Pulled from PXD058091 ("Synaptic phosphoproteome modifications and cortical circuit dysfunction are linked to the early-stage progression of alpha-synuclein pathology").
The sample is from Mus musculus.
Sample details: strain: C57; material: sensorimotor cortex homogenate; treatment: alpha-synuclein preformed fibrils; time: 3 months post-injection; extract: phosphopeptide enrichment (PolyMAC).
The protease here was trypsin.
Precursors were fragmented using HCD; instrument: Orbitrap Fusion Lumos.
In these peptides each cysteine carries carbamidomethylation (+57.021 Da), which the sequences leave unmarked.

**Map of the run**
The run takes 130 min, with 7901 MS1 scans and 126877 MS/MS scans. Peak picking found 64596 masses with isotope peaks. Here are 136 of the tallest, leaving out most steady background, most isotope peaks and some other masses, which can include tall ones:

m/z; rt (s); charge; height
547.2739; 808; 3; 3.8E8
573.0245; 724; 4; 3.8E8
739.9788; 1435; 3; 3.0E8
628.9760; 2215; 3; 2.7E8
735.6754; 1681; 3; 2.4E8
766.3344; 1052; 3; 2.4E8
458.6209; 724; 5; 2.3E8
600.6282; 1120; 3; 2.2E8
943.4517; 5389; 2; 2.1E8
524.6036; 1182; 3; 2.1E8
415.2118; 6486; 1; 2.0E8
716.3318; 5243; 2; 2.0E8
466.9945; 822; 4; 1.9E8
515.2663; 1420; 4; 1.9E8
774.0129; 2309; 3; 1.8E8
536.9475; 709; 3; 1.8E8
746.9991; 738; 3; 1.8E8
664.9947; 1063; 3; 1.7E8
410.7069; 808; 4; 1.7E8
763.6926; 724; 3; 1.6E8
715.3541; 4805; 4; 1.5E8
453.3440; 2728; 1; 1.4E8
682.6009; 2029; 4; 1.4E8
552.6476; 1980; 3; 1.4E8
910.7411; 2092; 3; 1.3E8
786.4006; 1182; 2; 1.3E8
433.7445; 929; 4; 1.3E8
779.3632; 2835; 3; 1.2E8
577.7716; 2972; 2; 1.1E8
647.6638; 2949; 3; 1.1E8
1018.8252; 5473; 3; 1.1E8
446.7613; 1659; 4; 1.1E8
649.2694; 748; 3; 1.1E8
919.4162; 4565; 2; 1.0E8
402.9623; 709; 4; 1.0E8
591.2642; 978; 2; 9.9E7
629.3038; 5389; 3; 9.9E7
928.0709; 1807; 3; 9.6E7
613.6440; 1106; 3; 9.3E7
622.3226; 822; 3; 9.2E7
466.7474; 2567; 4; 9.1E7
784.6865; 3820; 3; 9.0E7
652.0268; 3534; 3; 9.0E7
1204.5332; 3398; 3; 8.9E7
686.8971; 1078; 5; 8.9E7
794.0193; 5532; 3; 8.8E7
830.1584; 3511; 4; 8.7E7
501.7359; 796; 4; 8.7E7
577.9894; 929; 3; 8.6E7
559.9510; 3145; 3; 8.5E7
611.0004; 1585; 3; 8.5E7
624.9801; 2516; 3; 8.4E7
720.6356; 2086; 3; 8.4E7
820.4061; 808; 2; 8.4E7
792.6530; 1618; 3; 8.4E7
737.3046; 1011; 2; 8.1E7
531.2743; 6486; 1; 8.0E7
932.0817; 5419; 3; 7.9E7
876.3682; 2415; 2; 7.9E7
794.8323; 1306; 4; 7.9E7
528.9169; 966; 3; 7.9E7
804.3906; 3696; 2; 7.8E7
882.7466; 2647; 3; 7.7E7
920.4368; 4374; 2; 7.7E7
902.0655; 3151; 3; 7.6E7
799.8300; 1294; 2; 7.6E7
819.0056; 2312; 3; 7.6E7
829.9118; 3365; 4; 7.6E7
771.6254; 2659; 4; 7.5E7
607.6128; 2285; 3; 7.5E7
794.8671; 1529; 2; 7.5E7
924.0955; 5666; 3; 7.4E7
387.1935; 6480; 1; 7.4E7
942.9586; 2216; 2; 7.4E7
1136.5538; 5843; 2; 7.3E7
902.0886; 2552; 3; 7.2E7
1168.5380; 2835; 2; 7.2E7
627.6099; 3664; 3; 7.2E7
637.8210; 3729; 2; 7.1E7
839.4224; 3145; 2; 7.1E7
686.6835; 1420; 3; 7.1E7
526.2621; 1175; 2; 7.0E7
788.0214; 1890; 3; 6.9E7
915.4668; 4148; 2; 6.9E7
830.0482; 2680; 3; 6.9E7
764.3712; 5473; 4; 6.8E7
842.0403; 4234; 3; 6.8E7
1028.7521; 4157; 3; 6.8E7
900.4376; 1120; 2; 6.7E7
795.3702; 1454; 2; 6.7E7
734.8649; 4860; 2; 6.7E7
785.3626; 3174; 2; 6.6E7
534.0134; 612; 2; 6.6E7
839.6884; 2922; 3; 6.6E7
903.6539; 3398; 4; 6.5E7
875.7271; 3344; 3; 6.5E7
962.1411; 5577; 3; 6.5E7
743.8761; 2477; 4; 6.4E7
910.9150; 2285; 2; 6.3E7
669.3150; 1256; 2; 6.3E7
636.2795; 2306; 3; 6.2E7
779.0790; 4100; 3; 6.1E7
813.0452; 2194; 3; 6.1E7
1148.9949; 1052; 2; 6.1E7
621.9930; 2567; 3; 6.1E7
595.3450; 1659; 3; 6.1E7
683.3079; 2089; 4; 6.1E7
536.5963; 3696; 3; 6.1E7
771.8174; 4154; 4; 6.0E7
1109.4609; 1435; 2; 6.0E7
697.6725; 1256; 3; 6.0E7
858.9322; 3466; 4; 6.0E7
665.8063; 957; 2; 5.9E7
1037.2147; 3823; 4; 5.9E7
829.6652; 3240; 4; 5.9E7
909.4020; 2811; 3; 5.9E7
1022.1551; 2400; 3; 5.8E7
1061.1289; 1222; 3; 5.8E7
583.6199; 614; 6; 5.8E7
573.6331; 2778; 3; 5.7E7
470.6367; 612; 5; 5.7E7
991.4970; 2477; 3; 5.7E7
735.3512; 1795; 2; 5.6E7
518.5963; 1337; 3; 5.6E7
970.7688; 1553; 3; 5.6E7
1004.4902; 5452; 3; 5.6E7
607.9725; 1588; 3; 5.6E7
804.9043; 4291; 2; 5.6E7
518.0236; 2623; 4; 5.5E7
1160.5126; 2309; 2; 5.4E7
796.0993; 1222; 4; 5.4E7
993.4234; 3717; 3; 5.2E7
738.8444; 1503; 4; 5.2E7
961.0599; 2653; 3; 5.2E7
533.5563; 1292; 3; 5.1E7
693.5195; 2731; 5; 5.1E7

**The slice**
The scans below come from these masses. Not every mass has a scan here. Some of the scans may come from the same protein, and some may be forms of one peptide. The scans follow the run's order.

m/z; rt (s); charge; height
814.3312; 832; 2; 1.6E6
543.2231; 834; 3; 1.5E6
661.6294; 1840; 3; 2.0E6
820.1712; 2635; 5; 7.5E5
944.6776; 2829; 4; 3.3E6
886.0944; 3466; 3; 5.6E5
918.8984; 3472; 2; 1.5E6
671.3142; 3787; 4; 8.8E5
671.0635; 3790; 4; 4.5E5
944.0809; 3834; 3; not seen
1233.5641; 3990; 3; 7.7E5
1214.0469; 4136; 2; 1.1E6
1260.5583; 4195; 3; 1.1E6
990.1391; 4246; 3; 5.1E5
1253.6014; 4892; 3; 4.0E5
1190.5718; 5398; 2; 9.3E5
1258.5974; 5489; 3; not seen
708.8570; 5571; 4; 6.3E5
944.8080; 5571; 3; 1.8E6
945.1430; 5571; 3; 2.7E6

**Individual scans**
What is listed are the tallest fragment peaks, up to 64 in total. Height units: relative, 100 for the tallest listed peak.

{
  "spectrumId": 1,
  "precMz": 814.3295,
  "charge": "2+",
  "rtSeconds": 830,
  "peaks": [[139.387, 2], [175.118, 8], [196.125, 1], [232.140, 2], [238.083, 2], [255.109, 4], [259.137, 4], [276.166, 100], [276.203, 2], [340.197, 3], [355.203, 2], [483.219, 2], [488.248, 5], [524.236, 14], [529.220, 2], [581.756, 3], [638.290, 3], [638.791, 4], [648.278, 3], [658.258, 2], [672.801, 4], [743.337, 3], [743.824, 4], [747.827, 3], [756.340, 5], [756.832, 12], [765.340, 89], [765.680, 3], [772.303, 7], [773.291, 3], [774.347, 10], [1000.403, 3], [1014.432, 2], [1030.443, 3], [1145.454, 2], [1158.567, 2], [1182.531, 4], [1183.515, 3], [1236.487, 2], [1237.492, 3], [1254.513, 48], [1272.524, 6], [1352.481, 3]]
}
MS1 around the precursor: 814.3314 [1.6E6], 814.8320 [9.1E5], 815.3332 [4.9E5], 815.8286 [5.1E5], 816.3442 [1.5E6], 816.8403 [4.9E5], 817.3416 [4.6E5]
Leading candidate: ANS(+79.97)LDNERCPDTR (prob. 99%)
Source protein: Phosphofurin acidic cluster sorting protein 2 (Pacs2, Q3V3Q7)
Annotation:
y1: 175.118
b3-H3PO4: 255.109
y2-NH3: 259.137
y2: 276.166
b5-H3PO4: 483.219
y4: 488.248
y8²⁺: 524.236
RCPD internal: 529.220
y9²⁺: 581.756
y10²⁺: 638.290
y10²⁺+i: 638.791
y5: 648.278
y11-H3PO4²⁺: 672.801
p-H3PO4²⁺: 765.340
y8-NH3: 1030.443
y9-NH3: 1145.454
b11-H3PO4: 1254.513
b11: 1352.481

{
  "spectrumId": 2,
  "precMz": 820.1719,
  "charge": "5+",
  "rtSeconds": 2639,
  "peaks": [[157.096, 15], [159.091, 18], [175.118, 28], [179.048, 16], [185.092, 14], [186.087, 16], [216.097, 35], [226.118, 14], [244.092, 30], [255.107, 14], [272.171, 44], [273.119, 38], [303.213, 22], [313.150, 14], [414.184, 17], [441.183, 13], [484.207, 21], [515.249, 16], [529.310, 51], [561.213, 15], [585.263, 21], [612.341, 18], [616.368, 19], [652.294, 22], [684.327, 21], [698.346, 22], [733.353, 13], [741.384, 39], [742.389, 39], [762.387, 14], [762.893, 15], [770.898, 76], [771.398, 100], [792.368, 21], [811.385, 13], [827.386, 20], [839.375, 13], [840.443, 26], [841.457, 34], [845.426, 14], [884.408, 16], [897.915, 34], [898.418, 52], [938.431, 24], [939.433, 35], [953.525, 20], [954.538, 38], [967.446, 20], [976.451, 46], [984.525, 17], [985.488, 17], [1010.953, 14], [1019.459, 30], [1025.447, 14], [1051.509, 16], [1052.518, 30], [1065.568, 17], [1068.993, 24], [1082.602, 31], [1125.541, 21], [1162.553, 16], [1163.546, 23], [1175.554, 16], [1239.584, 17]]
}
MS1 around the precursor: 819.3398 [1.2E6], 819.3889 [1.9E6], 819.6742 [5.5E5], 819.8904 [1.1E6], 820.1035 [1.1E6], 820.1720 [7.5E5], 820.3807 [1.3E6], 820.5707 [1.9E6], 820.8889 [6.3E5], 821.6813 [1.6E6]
Leading candidate: SPGASGQLEASSPSQGSVEYKPSPSPVDAGDS(+79.97)DHEGHIPR (prob. 65%) / SPGASGQLEASSPSQGSVEYKPSPS(+79.97)PVDAGDSDHEGHIPR (prob. 20%) / anything else (prob. 15%)
Localization is not certain.
Source protein: Kinase non-catalytic C-lobe domain-containing protein 1 (Kndc1, Q0KK55)
Annotation, taking the likeliest candidate:
a2: 157.096
y1: 175.118
b2: 185.092
GAS internal: 216.097
PGA internal: 226.118
DAG internal: 244.092
SGQ-H2O internal: 255.107
y2: 272.171
SGQ internal: 273.119
b4: 313.150
y9-H3PO4²⁺: 515.249
b7: 585.263
b8: 698.346
y15-H3PO4²⁺: 792.368
b9: 827.386
y7: 845.426
y17-H3PO4²⁺: 884.408
b10: 898.418
b11-H2O: 967.446
y19-H3PO4²⁺: 976.451

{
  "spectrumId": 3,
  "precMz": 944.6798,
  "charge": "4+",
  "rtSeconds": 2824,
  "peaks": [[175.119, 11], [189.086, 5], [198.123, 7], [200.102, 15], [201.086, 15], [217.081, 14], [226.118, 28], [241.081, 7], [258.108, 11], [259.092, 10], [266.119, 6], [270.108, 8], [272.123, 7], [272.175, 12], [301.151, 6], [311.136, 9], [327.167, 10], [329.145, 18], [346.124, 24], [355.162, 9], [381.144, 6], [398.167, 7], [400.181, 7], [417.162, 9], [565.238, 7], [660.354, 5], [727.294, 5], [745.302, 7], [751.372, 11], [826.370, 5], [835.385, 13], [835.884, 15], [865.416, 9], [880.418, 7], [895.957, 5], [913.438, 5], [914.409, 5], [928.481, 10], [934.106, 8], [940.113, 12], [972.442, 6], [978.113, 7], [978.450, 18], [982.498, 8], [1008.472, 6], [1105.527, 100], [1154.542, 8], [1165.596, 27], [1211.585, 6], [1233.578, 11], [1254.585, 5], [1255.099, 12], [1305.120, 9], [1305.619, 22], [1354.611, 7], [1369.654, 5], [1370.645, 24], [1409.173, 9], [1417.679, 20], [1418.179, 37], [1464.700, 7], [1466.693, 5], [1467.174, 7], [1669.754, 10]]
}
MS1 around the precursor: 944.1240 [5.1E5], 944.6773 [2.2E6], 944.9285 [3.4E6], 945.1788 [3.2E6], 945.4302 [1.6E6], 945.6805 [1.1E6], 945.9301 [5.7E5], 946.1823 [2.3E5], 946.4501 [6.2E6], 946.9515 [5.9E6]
Leading candidate: AGAEASEEVPQTSLS(+79.97)SARPGTPSDHQPQEATQFER (prob. 35%) / AGAEASEEVPQTSLSS(+79.97)ARPGTPSDHQPQEATQFER (prob. 30%) / AGAEASEEVPQTSLSSARPGT(+79.97)PSDHQPQEATQFER (prob. 25%) / AGAEASEEVPQTS(+79.97)LSSARPGTPSDHQPQEATQFER (prob. 10%)
Localization is not certain.
Source protein: GRB10-interacting GYF protein 2 (Gigyf2, Q6Y7W8)
Annotation, taking the likeliest candidate:
y1: 175.119
TS internal: 189.086
b3: 200.102
AE internal: 201.086
SE internal: 217.081
y3²⁺: 226.118
EE-H2O internal: 241.081
QE internal: 258.108
EE internal: 259.092
AEA internal: 272.123
a4: 301.151
b4-H2O: 311.136
PQT internal: 327.167
b4: 329.145
SEE internal: 346.124
PQE internal: 355.162
b5: 400.181
EASE internal: 417.162
PSDHQ internal: 565.238
b8-H2O: 727.294
b8: 745.302
y6: 751.372
b9-H2O: 826.370
y14²⁺: 835.385
y14²⁺+i: 835.884
y7: 880.418
y16²⁺: 914.409
y26³⁺: 978.113
y26³⁺+i: 978.450
y8: 1008.472
y9: 1105.527
b24-H3PO4²⁺: 1154.542
y10: 1233.578
y23-H3PO4²⁺: 1254.585
y24-H3PO4²⁺: 1305.120
y24-H3PO4²⁺+i: 1305.619
b14: 1370.645
y26-H3PO4²⁺: 1417.679
y26-H3PO4²⁺+i: 1418.179
y14: 1669.754

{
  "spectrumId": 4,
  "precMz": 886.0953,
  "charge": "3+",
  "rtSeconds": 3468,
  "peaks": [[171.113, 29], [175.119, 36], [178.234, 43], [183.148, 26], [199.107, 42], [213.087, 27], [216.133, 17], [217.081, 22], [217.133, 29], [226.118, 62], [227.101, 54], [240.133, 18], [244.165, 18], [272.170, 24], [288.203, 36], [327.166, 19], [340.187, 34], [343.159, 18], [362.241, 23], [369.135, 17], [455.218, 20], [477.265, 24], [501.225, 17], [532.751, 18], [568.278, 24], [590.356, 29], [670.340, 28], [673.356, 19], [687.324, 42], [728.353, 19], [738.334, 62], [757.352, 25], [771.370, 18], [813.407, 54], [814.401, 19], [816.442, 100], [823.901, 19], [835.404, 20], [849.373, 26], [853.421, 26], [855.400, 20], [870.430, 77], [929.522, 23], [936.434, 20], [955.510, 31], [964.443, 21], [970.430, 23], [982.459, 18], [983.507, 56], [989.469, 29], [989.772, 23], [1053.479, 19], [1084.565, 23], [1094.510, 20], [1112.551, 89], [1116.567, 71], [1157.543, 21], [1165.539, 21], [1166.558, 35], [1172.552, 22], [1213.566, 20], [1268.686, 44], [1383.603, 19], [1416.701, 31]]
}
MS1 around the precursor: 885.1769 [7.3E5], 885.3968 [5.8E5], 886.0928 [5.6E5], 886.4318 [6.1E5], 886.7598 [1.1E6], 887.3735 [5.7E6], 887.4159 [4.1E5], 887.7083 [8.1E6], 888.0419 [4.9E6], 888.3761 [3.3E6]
Leading candidate: TPQPCSRPAS(+79.97)PEPELLPELDSKK (prob. 80%) / TPQPCS(+79.97)RPASPEPELLPELDSKK (prob. 10%)
Localization is not certain.
Source protein: Kinesin-like protein KIF1A (Kif1a, P33173)
Annotation, taking the likeliest candidate:
a2: 171.113
b2: 199.107
b3: 327.166
PEL internal: 340.187
y3: 362.241
y4: 477.265
PCSR internal: 501.225
b10-H3PO4²⁺: 532.751
y5: 590.356
PELDSK internal: 670.340
y7: 816.442
p-H3PO4³⁺: 853.421
y8: 929.522
y20-H3PO4²⁺: 1116.567
y20²⁺: 1165.539
y11: 1268.686

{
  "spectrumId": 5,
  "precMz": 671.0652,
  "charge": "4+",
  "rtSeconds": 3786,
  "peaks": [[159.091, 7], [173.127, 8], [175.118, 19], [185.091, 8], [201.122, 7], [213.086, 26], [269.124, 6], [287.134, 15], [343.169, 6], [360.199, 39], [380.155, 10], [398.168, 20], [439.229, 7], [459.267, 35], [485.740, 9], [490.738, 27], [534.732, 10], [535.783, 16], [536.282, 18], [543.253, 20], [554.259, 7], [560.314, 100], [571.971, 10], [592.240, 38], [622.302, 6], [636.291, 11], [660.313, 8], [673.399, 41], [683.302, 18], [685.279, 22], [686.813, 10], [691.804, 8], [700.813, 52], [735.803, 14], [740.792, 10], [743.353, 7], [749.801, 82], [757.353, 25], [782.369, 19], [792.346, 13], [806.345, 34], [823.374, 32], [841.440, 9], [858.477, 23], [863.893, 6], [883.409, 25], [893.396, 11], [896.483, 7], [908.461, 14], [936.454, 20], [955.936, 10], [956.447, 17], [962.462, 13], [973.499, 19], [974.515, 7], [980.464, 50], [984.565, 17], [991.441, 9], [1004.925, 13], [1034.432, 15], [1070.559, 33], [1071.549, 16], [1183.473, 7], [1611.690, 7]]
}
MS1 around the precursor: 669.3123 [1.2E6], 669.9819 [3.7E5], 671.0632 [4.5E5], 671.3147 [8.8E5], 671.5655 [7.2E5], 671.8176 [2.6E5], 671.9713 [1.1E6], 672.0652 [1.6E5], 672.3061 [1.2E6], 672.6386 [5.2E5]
Leading candidate: TLGRRDS(+79.97)SDDWEIPDGQITVGQR (prob. 45%) / TLGRRDSS(+79.97)DDWEIPDGQITVGQR (prob. 30%) / T(+79.97)LGRRDSSDDWEIPDGQITVGQR (prob. 20%)
Localization is not certain.
Source protein: Serine/threonine-protein kinase B-raf (Braf, P28028)
Annotation, taking the likeliest candidate:
immonium W: 159.091
TV-CO internal: 173.127
y1: 175.118
PD-CO internal: 185.091
TV internal: 201.122
PD internal: 213.086
y3-NH3: 343.169
y3: 360.199
PDGQ internal: 398.168
y4: 459.267
b9-H3PO4²⁺: 485.740
b9²⁺: 534.732
y10²⁺: 535.783
y10²⁺+i: 536.282
b10-H3PO4²⁺: 543.253
y5: 560.314
b10²⁺: 592.240
b11-H3PO4²⁺: 636.291
y6: 673.399
b11²⁺: 685.279
b12-H3PO4²⁺: 700.813
b12-H2O²⁺: 740.792
b12²⁺: 749.801
b13-H3PO4²⁺: 757.353
b13²⁺: 806.345
y8: 858.477
b17-H3PO4²⁺: 955.936
y9: 973.499
b17²⁺: 1004.925
y10: 1070.559
b10: 1183.473
b13: 1611.690

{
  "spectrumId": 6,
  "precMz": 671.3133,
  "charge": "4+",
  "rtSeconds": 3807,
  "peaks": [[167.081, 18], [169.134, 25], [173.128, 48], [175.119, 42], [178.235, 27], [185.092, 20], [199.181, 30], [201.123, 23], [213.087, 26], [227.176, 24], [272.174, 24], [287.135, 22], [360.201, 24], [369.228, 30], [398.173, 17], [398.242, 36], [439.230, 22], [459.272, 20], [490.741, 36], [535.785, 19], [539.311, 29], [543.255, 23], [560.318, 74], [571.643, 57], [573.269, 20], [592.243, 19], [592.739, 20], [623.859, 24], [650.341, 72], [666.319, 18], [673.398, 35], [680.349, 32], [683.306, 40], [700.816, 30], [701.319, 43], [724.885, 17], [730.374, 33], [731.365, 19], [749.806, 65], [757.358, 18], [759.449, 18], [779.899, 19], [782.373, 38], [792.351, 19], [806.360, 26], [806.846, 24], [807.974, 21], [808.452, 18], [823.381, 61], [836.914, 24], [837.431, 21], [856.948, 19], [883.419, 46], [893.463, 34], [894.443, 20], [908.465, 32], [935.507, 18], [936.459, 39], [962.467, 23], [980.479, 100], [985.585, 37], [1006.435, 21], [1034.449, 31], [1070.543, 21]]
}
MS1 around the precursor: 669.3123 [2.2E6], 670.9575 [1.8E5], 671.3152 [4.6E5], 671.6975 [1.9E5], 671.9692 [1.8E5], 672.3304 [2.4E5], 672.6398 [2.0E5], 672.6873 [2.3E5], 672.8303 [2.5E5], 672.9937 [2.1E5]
Leading candidate: TLGRRDSS(+79.97)DDWEIPDGQITVGQR at M+1 (prob. 30%) / TLGRRDS(+79.97)SDDWEIPDGQITVGQR at M+1 (prob. 30%) / T(+79.97)LGRRDSSDDWEIPDGQITVGQR at M+1 (prob. 25%)
Localization is not certain.
Source protein: Serine/threonine-protein kinase B-raf (Braf, P28028)
Annotation, taking the likeliest candidate:
y1: 175.119
y3: 360.201
y4: 459.272
y10²⁺: 535.785
b10-H3PO4²⁺: 543.255
y5: 560.318
b10²⁺: 592.243
b10²⁺+i: 592.739
y6: 673.398
b12-H3PO4²⁺: 700.816
b12-H3PO4²⁺+i: 701.319
b12²⁺: 749.806
b13-H3PO4²⁺: 757.358

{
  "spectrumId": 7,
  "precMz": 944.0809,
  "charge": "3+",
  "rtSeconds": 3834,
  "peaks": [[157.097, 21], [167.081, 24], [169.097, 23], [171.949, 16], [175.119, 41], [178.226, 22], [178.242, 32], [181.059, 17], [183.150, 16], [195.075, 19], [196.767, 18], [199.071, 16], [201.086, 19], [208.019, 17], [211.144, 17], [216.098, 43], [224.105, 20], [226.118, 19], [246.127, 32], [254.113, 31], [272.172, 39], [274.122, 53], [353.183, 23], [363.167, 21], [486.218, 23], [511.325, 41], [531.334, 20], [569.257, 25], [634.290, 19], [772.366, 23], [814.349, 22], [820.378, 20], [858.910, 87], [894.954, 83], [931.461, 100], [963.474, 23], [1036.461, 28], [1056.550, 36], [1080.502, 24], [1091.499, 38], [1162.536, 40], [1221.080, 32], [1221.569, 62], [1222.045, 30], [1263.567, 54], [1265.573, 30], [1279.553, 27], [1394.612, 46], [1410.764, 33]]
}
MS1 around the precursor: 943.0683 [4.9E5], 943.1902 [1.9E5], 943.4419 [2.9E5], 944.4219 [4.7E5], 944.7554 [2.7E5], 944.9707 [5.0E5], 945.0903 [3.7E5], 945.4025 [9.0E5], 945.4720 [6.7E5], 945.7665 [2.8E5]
Leading candidate: LCPSSVDTSS(+79.97)PPKMTACPSLQEAMR (prob. 55%) / LCPSSVDTS(+79.97)SPPKMTACPSLQEAMR (prob. 10%) / LCPSSVDT(+79.97)SSPPKMTACPSLQEAMR (prob. 10%) / LCPSS(+79.97)VDTSSPPKMTACPSLQEAMR (prob. 5%) / anything else (prob. 20%)
Localization is not certain.
Source protein: Kinase non-catalytic C-lobe domain-containing protein 1 (Kndc1, Q0KK55)
Annotation, taking the likeliest candidate:
y1: 175.119
a2: 246.127
b2: 274.122
PSSVD internal: 486.218
y5: 634.290
y15²⁺: 858.910
y8: 931.461
y18²⁺: 1036.461
y9: 1091.499
y10: 1162.536
y22-NH3²⁺: 1222.045
y11: 1263.567
b24-H3PO4²⁺: 1279.553
y12: 1394.612

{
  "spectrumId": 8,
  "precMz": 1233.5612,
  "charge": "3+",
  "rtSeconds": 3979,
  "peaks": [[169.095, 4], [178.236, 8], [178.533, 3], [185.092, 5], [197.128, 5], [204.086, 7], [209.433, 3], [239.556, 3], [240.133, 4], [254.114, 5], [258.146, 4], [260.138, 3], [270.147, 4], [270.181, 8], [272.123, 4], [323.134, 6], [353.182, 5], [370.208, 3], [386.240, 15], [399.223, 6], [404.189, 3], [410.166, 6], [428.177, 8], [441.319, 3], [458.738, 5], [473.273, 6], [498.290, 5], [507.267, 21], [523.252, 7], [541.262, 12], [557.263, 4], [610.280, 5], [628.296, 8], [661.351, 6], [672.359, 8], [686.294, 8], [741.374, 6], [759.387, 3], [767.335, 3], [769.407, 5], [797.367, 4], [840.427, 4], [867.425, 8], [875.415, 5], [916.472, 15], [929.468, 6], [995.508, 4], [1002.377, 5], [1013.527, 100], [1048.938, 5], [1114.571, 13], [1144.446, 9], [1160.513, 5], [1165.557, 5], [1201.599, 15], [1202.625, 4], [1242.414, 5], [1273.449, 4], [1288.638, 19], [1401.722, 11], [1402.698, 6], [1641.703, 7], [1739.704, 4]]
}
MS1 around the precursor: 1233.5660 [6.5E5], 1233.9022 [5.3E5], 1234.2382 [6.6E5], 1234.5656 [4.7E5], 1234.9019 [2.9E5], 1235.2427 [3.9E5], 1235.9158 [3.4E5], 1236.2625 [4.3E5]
Leading candidate: VGIVEPSSATS(+79.97)GDSDDAAPSSSSILSSTPPSASTSPAAK (prob. 30%) / VGIVEPSSATSGDS(+79.97)DDAAPSSSSILSSTPPSASTSPAAK (prob. 25%) / VGIVEPSSAT(+79.97)SGDSDDAAPSSSSILSSTPPSASTSPAAK (prob. 20%) / anything else (prob. 25%)
Localization is not certain.
Source protein: Phosphofurin acidic cluster sorting protein 2 (Pacs2, Q3V3Q7), if the peptide is right
Annotation, taking the likeliest candidate:
AP internal: 169.095
PS internal: 185.092
AAP internal: 240.133
PSS-H2O internal: 254.114
b3: 270.181
PSS internal: 272.123
PPSA internal: 353.182
y4: 386.240
GIVE internal: 399.223
y10²⁺: 458.738
y5: 473.273
b5: 498.290
y11²⁺: 507.267
PPSAST internal: 541.262
y7: 661.351
b8: 769.407
y10: 916.472
y11-H2O: 995.508
y11: 1013.527
y12: 1114.571
y13: 1201.599
y14: 1288.638
y15: 1401.722
b18: 1739.704

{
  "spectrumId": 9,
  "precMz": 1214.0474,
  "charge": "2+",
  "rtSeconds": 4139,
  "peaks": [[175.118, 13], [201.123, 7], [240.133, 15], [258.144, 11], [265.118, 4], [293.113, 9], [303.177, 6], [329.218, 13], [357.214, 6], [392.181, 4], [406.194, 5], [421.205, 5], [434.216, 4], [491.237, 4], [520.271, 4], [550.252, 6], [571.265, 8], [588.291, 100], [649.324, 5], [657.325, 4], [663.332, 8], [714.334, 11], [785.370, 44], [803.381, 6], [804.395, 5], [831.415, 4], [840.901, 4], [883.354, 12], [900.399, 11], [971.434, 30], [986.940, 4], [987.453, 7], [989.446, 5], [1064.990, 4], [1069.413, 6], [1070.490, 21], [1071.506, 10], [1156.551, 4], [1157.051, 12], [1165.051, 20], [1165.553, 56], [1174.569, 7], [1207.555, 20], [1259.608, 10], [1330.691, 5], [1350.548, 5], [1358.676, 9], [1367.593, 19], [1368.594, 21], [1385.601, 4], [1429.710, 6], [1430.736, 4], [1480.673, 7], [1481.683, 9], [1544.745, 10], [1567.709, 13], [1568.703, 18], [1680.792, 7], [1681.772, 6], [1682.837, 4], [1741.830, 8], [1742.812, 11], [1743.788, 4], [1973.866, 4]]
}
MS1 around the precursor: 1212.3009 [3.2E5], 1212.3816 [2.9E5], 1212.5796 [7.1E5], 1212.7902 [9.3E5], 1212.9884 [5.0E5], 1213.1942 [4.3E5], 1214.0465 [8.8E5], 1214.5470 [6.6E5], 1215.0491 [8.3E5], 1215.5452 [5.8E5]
Leading candidate: VTGVYELSLCHVADAGS(+79.97)PGMQR (prob. 99%)
Source protein: Kinesin-like protein KIF1A (Kif1a, P33173)
Annotation:
y1: 175.118
b2: 201.123
b3-H2O: 240.133
b3: 258.144
YE-CO internal: 265.118
YE internal: 293.113
y2: 303.177
a4: 329.218
b4: 357.214
VYE internal: 392.181
YEL internal: 406.194
TGVY internal: 421.205
y3: 434.216
y4: 491.237
b5: 520.271
y5-NH3: 571.265
y5: 588.291
b6: 649.324
y7-H3PO4: 714.334
y8-H3PO4: 785.370
b8-H2O: 831.415
y16-H3PO4²⁺: 840.901
y8: 883.354
y9-H3PO4: 900.399
y10-H3PO4: 971.434
y18-H3PO4²⁺: 986.940
y20-H3PO4²⁺: 1064.990
y10: 1069.413
y11-H3PO4: 1070.490
p-H3PO4²⁺: 1165.051
y12-H3PO4: 1207.555
b11: 1259.608
b12: 1358.676
y13-H3PO4: 1367.593
y13-H3PO4+i: 1368.594
b13: 1429.710
y14-H3PO4: 1480.673
y14-H3PO4+i: 1481.683
b14: 1544.745
y15-H3PO4: 1567.709
y15-H3PO4+i: 1568.703
y16-H3PO4: 1680.792
b17-H3PO4: 1741.830

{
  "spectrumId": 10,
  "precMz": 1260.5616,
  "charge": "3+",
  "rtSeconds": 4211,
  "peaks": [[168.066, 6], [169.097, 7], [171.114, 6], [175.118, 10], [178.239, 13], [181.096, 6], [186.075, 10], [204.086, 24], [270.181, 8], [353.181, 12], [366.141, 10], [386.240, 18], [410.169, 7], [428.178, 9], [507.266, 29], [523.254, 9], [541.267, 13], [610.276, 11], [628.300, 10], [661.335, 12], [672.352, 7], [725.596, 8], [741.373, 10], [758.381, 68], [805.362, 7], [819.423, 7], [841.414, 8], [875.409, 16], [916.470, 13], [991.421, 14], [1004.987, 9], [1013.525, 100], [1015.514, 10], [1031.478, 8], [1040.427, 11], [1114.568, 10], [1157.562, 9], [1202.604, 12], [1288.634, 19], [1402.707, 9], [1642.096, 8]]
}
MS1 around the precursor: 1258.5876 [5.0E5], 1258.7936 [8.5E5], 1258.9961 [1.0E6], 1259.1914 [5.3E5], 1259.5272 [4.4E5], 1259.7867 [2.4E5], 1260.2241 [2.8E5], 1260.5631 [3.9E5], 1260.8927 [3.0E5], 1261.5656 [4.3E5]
Leading candidate: unassigned

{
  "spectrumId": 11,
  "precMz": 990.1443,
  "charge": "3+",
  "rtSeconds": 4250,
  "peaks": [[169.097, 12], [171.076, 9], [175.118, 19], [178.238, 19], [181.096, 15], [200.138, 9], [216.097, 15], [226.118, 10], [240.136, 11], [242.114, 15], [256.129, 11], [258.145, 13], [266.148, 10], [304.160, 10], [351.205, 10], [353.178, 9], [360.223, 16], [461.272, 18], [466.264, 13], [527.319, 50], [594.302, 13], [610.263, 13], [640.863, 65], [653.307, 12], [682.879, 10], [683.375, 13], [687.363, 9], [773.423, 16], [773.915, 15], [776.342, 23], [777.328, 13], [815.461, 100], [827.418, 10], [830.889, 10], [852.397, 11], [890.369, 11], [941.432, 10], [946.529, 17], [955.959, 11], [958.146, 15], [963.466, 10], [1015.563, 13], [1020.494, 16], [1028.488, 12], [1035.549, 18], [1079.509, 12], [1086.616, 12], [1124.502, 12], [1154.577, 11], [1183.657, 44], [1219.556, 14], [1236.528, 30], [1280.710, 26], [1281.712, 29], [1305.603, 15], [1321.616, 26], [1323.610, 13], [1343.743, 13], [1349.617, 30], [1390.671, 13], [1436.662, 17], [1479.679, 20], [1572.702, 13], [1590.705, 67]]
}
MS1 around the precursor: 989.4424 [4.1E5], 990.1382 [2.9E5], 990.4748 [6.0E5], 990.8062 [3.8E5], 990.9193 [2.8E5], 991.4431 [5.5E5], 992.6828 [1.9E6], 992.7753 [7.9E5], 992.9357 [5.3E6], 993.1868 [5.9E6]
Leading candidate: DQGFRGDGGSTTGLSAT(+79.97)PPASLPGSLTNVK (prob. 45%) / DQGFRGDGGSTTGLS(+79.97)ATPPASLPGSLTNVK (prob. 40%) / anything else (prob. 15%)
Localization is not certain.
Source protein: Serine/threonine-protein kinase B-raf (Braf, P28028)
Annotation, taking the likeliest candidate:
PA internal: 169.097
a2: 216.097
GLS-H2O internal: 240.136
PGS internal: 242.114
PAS internal: 256.129
GLS internal: 258.145
PPA internal: 266.148
y3: 360.223
y4: 461.272
PPASL internal: 466.264
b13-NH3²⁺: 610.263
y13²⁺: 640.863
b7: 776.342
y8: 815.461
b9: 890.369
y10: 1015.563
b22-H3PO4²⁺: 1028.488
y11: 1086.616
y24²⁺: 1154.577
y12: 1183.657
b13: 1236.528
y13: 1280.710
y13+i: 1281.712
a14: 1321.616
b14: 1349.617
b15: 1436.662
b17-H3PO4: 1590.705

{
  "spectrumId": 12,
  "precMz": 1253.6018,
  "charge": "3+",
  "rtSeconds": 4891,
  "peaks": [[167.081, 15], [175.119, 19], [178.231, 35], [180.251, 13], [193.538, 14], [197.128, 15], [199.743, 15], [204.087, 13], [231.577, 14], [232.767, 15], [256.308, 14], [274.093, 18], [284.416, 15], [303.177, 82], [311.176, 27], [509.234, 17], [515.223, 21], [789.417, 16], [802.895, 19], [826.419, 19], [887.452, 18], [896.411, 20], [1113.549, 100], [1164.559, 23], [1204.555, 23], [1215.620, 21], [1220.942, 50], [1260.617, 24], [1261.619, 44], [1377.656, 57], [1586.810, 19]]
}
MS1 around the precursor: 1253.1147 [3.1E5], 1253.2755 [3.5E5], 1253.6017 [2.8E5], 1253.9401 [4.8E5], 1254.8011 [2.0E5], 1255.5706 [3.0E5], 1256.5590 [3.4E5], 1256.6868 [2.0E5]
Leading candidate: DRSSS(+79.97)APNVHINTIEPVNIDEKFPEVELQDQR at M+2 (prob. 25%) / DRSS(+79.97)SAPNVHINTIEPVNIDEKFPEVELQDQR at M+2 (prob. 15%) / DRS(+79.97)SSAPNVHINTIEPVNIDEKFPEVELQDQR at M+2 (prob. 15%) / anything else (prob. 45%)
Localization is not certain.
Source protein: a variant or close relative of Serine/threonine-protein kinase B-raf (Braf, P28028), if the peptide is right
Annotation, taking the likeliest candidate:
y1: 175.119
y2: 303.177
b5-H3PO4: 515.223
y7: 887.452
b9-H3PO4: 896.411
y9: 1113.549
y10: 1260.617
y10+i: 1261.619

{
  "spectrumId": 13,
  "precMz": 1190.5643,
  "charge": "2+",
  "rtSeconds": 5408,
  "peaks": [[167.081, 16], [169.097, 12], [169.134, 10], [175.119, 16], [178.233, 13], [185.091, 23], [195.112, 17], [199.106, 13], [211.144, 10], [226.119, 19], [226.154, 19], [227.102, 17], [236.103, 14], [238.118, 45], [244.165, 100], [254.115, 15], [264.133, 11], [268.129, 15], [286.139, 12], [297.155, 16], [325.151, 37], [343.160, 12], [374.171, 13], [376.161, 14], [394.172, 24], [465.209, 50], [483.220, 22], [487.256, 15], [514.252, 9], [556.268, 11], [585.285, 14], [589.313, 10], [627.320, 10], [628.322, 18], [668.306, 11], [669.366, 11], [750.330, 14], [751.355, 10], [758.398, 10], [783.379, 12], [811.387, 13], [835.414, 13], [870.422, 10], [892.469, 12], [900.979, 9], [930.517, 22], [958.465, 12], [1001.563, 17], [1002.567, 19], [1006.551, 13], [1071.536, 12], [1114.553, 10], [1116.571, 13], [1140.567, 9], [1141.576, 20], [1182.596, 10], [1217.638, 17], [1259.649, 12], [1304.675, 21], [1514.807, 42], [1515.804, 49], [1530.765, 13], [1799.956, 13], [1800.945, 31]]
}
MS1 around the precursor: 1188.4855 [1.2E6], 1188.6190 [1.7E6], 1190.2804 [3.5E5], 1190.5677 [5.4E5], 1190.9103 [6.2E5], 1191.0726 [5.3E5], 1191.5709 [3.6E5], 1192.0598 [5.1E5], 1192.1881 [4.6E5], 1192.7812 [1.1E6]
Leading candidate: S(+79.97)APSSAPSTPLSTDAPEFLSIPK (prob. 70%) / SAPSS(+79.97)APSTPLSTDAPEFLSIPK (prob. 15%) / anything else (prob. 15%)
Localization is not certain.
Source protein: Cytoplasmic phosphatidylinositol transfer protein 1 (Pitpnc1, Q8K4R4)
Annotation, taking the likeliest candidate:
y2-H2O: 226.154
b3-H3PO4: 238.118
y2: 244.165
PST-H2O internal: 268.129
PST internal: 286.139
b4-H3PO4: 325.151
APSS internal: 343.160
PEF internal: 374.171
b6-H3PO4: 483.220
PEFL internal: 487.256
PLSTD internal: 514.252
PLSTDA internal: 585.285
y8: 930.517
y9: 1001.563
y9+i: 1002.567
y21²⁺: 1071.536
p-H3PO4²⁺: 1141.576
y11: 1217.638
y12: 1304.675
y14: 1514.807
y14+i: 1515.804
y17: 1799.956

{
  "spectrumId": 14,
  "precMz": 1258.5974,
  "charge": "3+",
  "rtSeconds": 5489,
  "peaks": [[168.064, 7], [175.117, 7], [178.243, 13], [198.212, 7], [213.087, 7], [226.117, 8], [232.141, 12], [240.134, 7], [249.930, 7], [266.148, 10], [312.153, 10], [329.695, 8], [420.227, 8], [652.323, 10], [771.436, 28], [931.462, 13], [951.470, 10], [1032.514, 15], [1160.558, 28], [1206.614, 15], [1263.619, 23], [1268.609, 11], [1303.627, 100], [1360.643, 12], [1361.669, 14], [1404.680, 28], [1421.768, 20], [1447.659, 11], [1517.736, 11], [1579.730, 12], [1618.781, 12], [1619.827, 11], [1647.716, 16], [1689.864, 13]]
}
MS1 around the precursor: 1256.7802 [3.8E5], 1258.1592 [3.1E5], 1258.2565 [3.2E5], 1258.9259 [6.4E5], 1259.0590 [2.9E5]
Leading candidate: LSEMSVTLMRDPSMS(+79.97)PLGAATLTPSSTCPSLIEGR at M+1 (prob. 65%) / LSEMSVTLMRDPS(+79.97)MSPLGAATLTPSSTCPSLIEGR at M+1 (prob. 15%) / anything else (prob. 20%)
Localization is not certain.
Source protein: Kinesin-like protein KIF1A (Kif1a, P33173), if the peptide is right
Annotation, taking the likeliest candidate:
y1: 175.117
DP internal: 213.087
y2: 232.141
b3-H2O: 312.153
y12²⁺: 652.323
y7: 771.436
y8: 931.462
y9: 1032.514
y24-H3PO4²⁺: 1206.614
b11: 1263.619
y12: 1303.627
b12: 1360.643
y13: 1404.680
y27-H2O²⁺: 1447.659
y14: 1517.736
y15: 1618.781
y16: 1689.864

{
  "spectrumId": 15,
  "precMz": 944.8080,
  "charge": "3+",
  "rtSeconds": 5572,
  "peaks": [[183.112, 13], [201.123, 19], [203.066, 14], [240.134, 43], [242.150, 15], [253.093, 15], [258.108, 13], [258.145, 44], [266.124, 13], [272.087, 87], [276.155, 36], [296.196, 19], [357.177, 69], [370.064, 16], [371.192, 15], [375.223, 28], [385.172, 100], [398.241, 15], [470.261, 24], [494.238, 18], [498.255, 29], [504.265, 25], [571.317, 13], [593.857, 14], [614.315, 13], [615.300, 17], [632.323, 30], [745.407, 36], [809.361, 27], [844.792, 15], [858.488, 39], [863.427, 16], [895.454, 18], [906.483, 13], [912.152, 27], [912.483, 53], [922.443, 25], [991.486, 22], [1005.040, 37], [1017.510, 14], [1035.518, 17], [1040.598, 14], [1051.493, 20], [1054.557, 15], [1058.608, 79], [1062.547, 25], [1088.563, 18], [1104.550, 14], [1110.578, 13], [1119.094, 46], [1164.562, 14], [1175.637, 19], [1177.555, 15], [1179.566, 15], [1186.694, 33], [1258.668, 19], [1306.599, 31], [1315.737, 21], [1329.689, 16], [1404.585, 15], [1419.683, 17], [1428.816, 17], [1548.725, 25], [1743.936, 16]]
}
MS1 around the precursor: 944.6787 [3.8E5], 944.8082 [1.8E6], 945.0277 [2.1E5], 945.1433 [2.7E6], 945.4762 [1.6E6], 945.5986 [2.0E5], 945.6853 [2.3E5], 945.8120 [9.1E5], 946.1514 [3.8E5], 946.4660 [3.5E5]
Leading candidate: SDS(+79.97)LILDHQWELEKLSLLQEVEK (prob. 90%) / S(+79.97)DSLILDHQWELEKLSLLQEVEK (prob. 5%)
Localization is not certain.
Source protein: Kinesin-like protein KIF1A (Kif1a, P33173)
Annotation, taking the likeliest candidate:
LS-H2O internal: 183.112
LS internal: 201.123
b2: 203.066
LQ internal: 242.150
DH internal: 253.093
QE internal: 258.108
y2-H2O: 258.145
HQ internal: 266.124
b3-H3PO4: 272.087
y2: 276.155
QEV internal: 357.177
b3: 370.064
LQE internal: 371.192
y3: 375.223
b4-H3PO4: 385.172
LQEV internal: 470.261
LDHQ internal: 494.238
b5-H3PO4: 498.255
y4: 504.265
y10²⁺: 593.857
y5-H2O: 614.315
y5-NH3: 615.300
y5: 632.323
y6: 745.407
y7: 858.488
b8-H3PO4: 863.427
b15-H3PO4²⁺: 895.454
p-H3PO4³⁺: 912.152
p-H3PO4³⁺+i: 912.483
b9-H3PO4: 991.486
y16²⁺: 1005.040
b17-H2O²⁺: 1035.518
y9-H2O: 1040.598
y9: 1058.608
y17²⁺: 1062.547
y18-NH3²⁺: 1110.578
y18²⁺: 1119.094
y19²⁺: 1175.637
b10-H3PO4: 1177.555
y10: 1186.694
b11-H3PO4: 1306.599
y11: 1315.737
b11: 1404.585
b12-H3PO4: 1419.683
y12: 1428.816
b13-H3PO4: 1548.725
y14: 1743.936

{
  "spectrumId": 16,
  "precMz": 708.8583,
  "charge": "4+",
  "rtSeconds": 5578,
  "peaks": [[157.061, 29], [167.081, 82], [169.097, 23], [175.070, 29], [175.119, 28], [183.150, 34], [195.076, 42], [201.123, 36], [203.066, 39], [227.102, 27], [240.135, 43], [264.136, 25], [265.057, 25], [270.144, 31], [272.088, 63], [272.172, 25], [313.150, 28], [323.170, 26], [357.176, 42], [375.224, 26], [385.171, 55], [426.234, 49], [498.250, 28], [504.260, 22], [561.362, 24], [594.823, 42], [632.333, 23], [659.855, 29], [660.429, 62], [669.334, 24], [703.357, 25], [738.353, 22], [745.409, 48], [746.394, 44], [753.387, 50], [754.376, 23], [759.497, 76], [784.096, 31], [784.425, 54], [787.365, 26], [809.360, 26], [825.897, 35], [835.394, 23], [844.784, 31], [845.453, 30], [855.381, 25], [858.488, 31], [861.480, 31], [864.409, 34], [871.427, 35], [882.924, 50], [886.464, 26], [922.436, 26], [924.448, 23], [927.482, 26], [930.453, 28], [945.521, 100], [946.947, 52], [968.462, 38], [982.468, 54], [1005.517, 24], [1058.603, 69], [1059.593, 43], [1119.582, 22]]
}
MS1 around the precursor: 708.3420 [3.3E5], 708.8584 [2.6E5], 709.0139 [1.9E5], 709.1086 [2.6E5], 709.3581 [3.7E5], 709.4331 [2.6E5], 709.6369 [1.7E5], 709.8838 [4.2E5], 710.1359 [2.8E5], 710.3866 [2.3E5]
Same neutral mass as scan 15, in a different charge state and at about the same time. The peaks in common include that scan's b2, y3, y4, y5, y6, y7 and y9.
Leading candidate: SDS(+79.97)LILDHQWELEKLSLLQEVEK (prob. 95%)
Source protein: Kinesin-like protein KIF1A (Kif1a, P33173)
Annotation:
a2: 175.070
b2: 203.066
b3-H3PO4: 272.088
QEV internal: 357.176
y3: 375.224
b4-H3PO4: 385.171
b5-H3PO4: 498.250
y4: 504.260
y5: 632.333
y6: 745.409
y18³⁺: 746.394
y19³⁺: 784.096
y19³⁺+i: 784.425
y7: 858.488
y8: 945.521
y9: 1058.603

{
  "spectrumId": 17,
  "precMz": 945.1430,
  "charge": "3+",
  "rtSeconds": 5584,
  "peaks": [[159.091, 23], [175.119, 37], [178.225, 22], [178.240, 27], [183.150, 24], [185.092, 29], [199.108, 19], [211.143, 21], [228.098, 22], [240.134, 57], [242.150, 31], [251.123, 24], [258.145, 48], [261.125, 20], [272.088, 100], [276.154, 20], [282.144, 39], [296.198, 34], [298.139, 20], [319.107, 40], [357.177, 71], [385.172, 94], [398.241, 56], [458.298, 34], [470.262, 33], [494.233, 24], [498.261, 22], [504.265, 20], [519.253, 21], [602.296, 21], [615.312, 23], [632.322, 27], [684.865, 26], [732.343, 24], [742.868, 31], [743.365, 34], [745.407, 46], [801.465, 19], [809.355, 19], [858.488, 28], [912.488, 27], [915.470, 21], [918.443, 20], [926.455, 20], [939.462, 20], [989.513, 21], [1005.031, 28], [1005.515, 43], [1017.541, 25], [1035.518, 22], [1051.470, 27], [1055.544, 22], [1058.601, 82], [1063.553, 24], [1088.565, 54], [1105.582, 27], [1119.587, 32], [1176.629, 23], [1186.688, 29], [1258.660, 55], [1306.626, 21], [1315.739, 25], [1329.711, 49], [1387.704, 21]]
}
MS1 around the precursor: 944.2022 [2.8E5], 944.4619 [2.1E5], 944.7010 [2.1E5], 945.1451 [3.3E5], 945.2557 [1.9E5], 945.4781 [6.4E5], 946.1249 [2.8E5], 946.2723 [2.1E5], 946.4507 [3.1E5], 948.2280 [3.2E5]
Leading candidate: S(+79.97)DSLILDHQWELEKLSLLQEVEK at M+1 (prob. 60%) / SDS(+79.97)LILDHQWELEKLSLLQEVEK at M+1 (prob. 30%) / S(+79.97)DSLILDHQ(+0.98)WELEKLSLLQEVEK (prob. 5%)
Source protein: Kinesin-like protein KIF1A (Kif1a, P33173)
Annotation, taking the likeliest candidate:
immonium W: 159.091
y2-H2O: 258.145
b3-H3PO4: 272.088
y2: 276.154
QEV internal: 357.177
b4-H3PO4: 385.172
LQEV internal: 470.262
LDHQ internal: 494.233
y4: 504.265
y5: 632.322
y6: 745.407
y7: 858.488
y16²⁺: 1005.031
y9: 1058.601
y10: 1186.688
y11: 1315.739

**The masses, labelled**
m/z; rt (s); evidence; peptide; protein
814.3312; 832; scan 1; ANS(+79.97)LDNERCPDTR; Pacs2
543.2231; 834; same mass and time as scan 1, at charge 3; ANS(+79.97)LDNERCPDTR; Pacs2
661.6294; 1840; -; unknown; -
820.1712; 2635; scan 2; SPGASGQLEASSPSQGSVEYKPSPSPVDAGDS(+79.97)DHEGHIPR (site uncertain); Kndc1
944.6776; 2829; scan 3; AGAEASEEVPQTSLS(+79.97)SARPGTPSDHQPQEATQFER (site uncertain); Gigyf2
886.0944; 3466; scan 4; TPQPCSRPAS(+79.97)PEPELLPELDSKK (site uncertain); Kif1a
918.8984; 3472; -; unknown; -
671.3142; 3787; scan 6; TLGRRDSS(+79.97)DDWEIPDGQITVGQR at M+1 (site uncertain); Braf
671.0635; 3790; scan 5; TLGRRDS(+79.97)SDDWEIPDGQITVGQR (site uncertain); Braf
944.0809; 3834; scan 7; LCPSSVDTSS(+79.97)PPKMTACPSLQEAMR (site uncertain); Kndc1
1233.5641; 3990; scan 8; VGIVEPSSATS(+79.97)GDSDDAAPSSSSILSSTPPSASTSPAAK (only a guess); Pacs2, if the peptide is right
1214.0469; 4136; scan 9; VTGVYELSLCHVADAGS(+79.97)PGMQR; Kif1a
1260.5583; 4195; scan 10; unknown; -
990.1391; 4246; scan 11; DQGFRGDGGSTTGLSAT(+79.97)PPASLPGSLTNVK (site uncertain); Braf
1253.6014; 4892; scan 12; DRSSS(+79.97)APNVHINTIEPVNIDEKFPEVELQDQR at M+2 (only a guess); a variant or close relative of Braf, if the peptide is right
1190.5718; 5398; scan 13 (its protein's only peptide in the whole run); S(+79.97)APSSAPSTPLSTDAPEFLSIPK (site uncertain); Pitpnc1 (rests on one peptide)
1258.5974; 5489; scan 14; LSEMSVTLMRDPSMS(+79.97)PLGAATLTPSSTCPSLIEGR at M+1 (uncertain); Kif1a, if the peptide is right
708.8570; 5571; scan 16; SDS(+79.97)LILDHQWELEKLSLLQEVEK; Kif1a
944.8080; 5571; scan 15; SDS(+79.97)LILDHQWELEKLSLLQEVEK (site uncertain); Kif1a
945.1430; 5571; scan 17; S(+79.97)DSLILDHQWELEKLSLLQEVEK at M+1 (modification uncertain); Kif1a

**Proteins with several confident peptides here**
- Scans 2 and 7: 2 peptides of Kinase non-catalytic C-lobe domain-containing protein 1 (Kndc1, Q0KK55). These scans cover residues 396-435 and 861-885 of its 1742 residues.
- Scans 4, 9, 15, 16 and 17: 3 peptides of Kinesin-like protein KIF1A (Kif1a, P33173). These scans cover residues 1326-1347, 1373-1395 and 1528-1550 of its 1695 residues. Scan 14 may belong here too.
- Scans 5, 6 and 11: 2 peptides of Serine/threonine-protein kinase B-raf (Braf, P28028). These scans cover residues 368-397 and 425-447 of its 751 residues. Scan 12 may belong here too.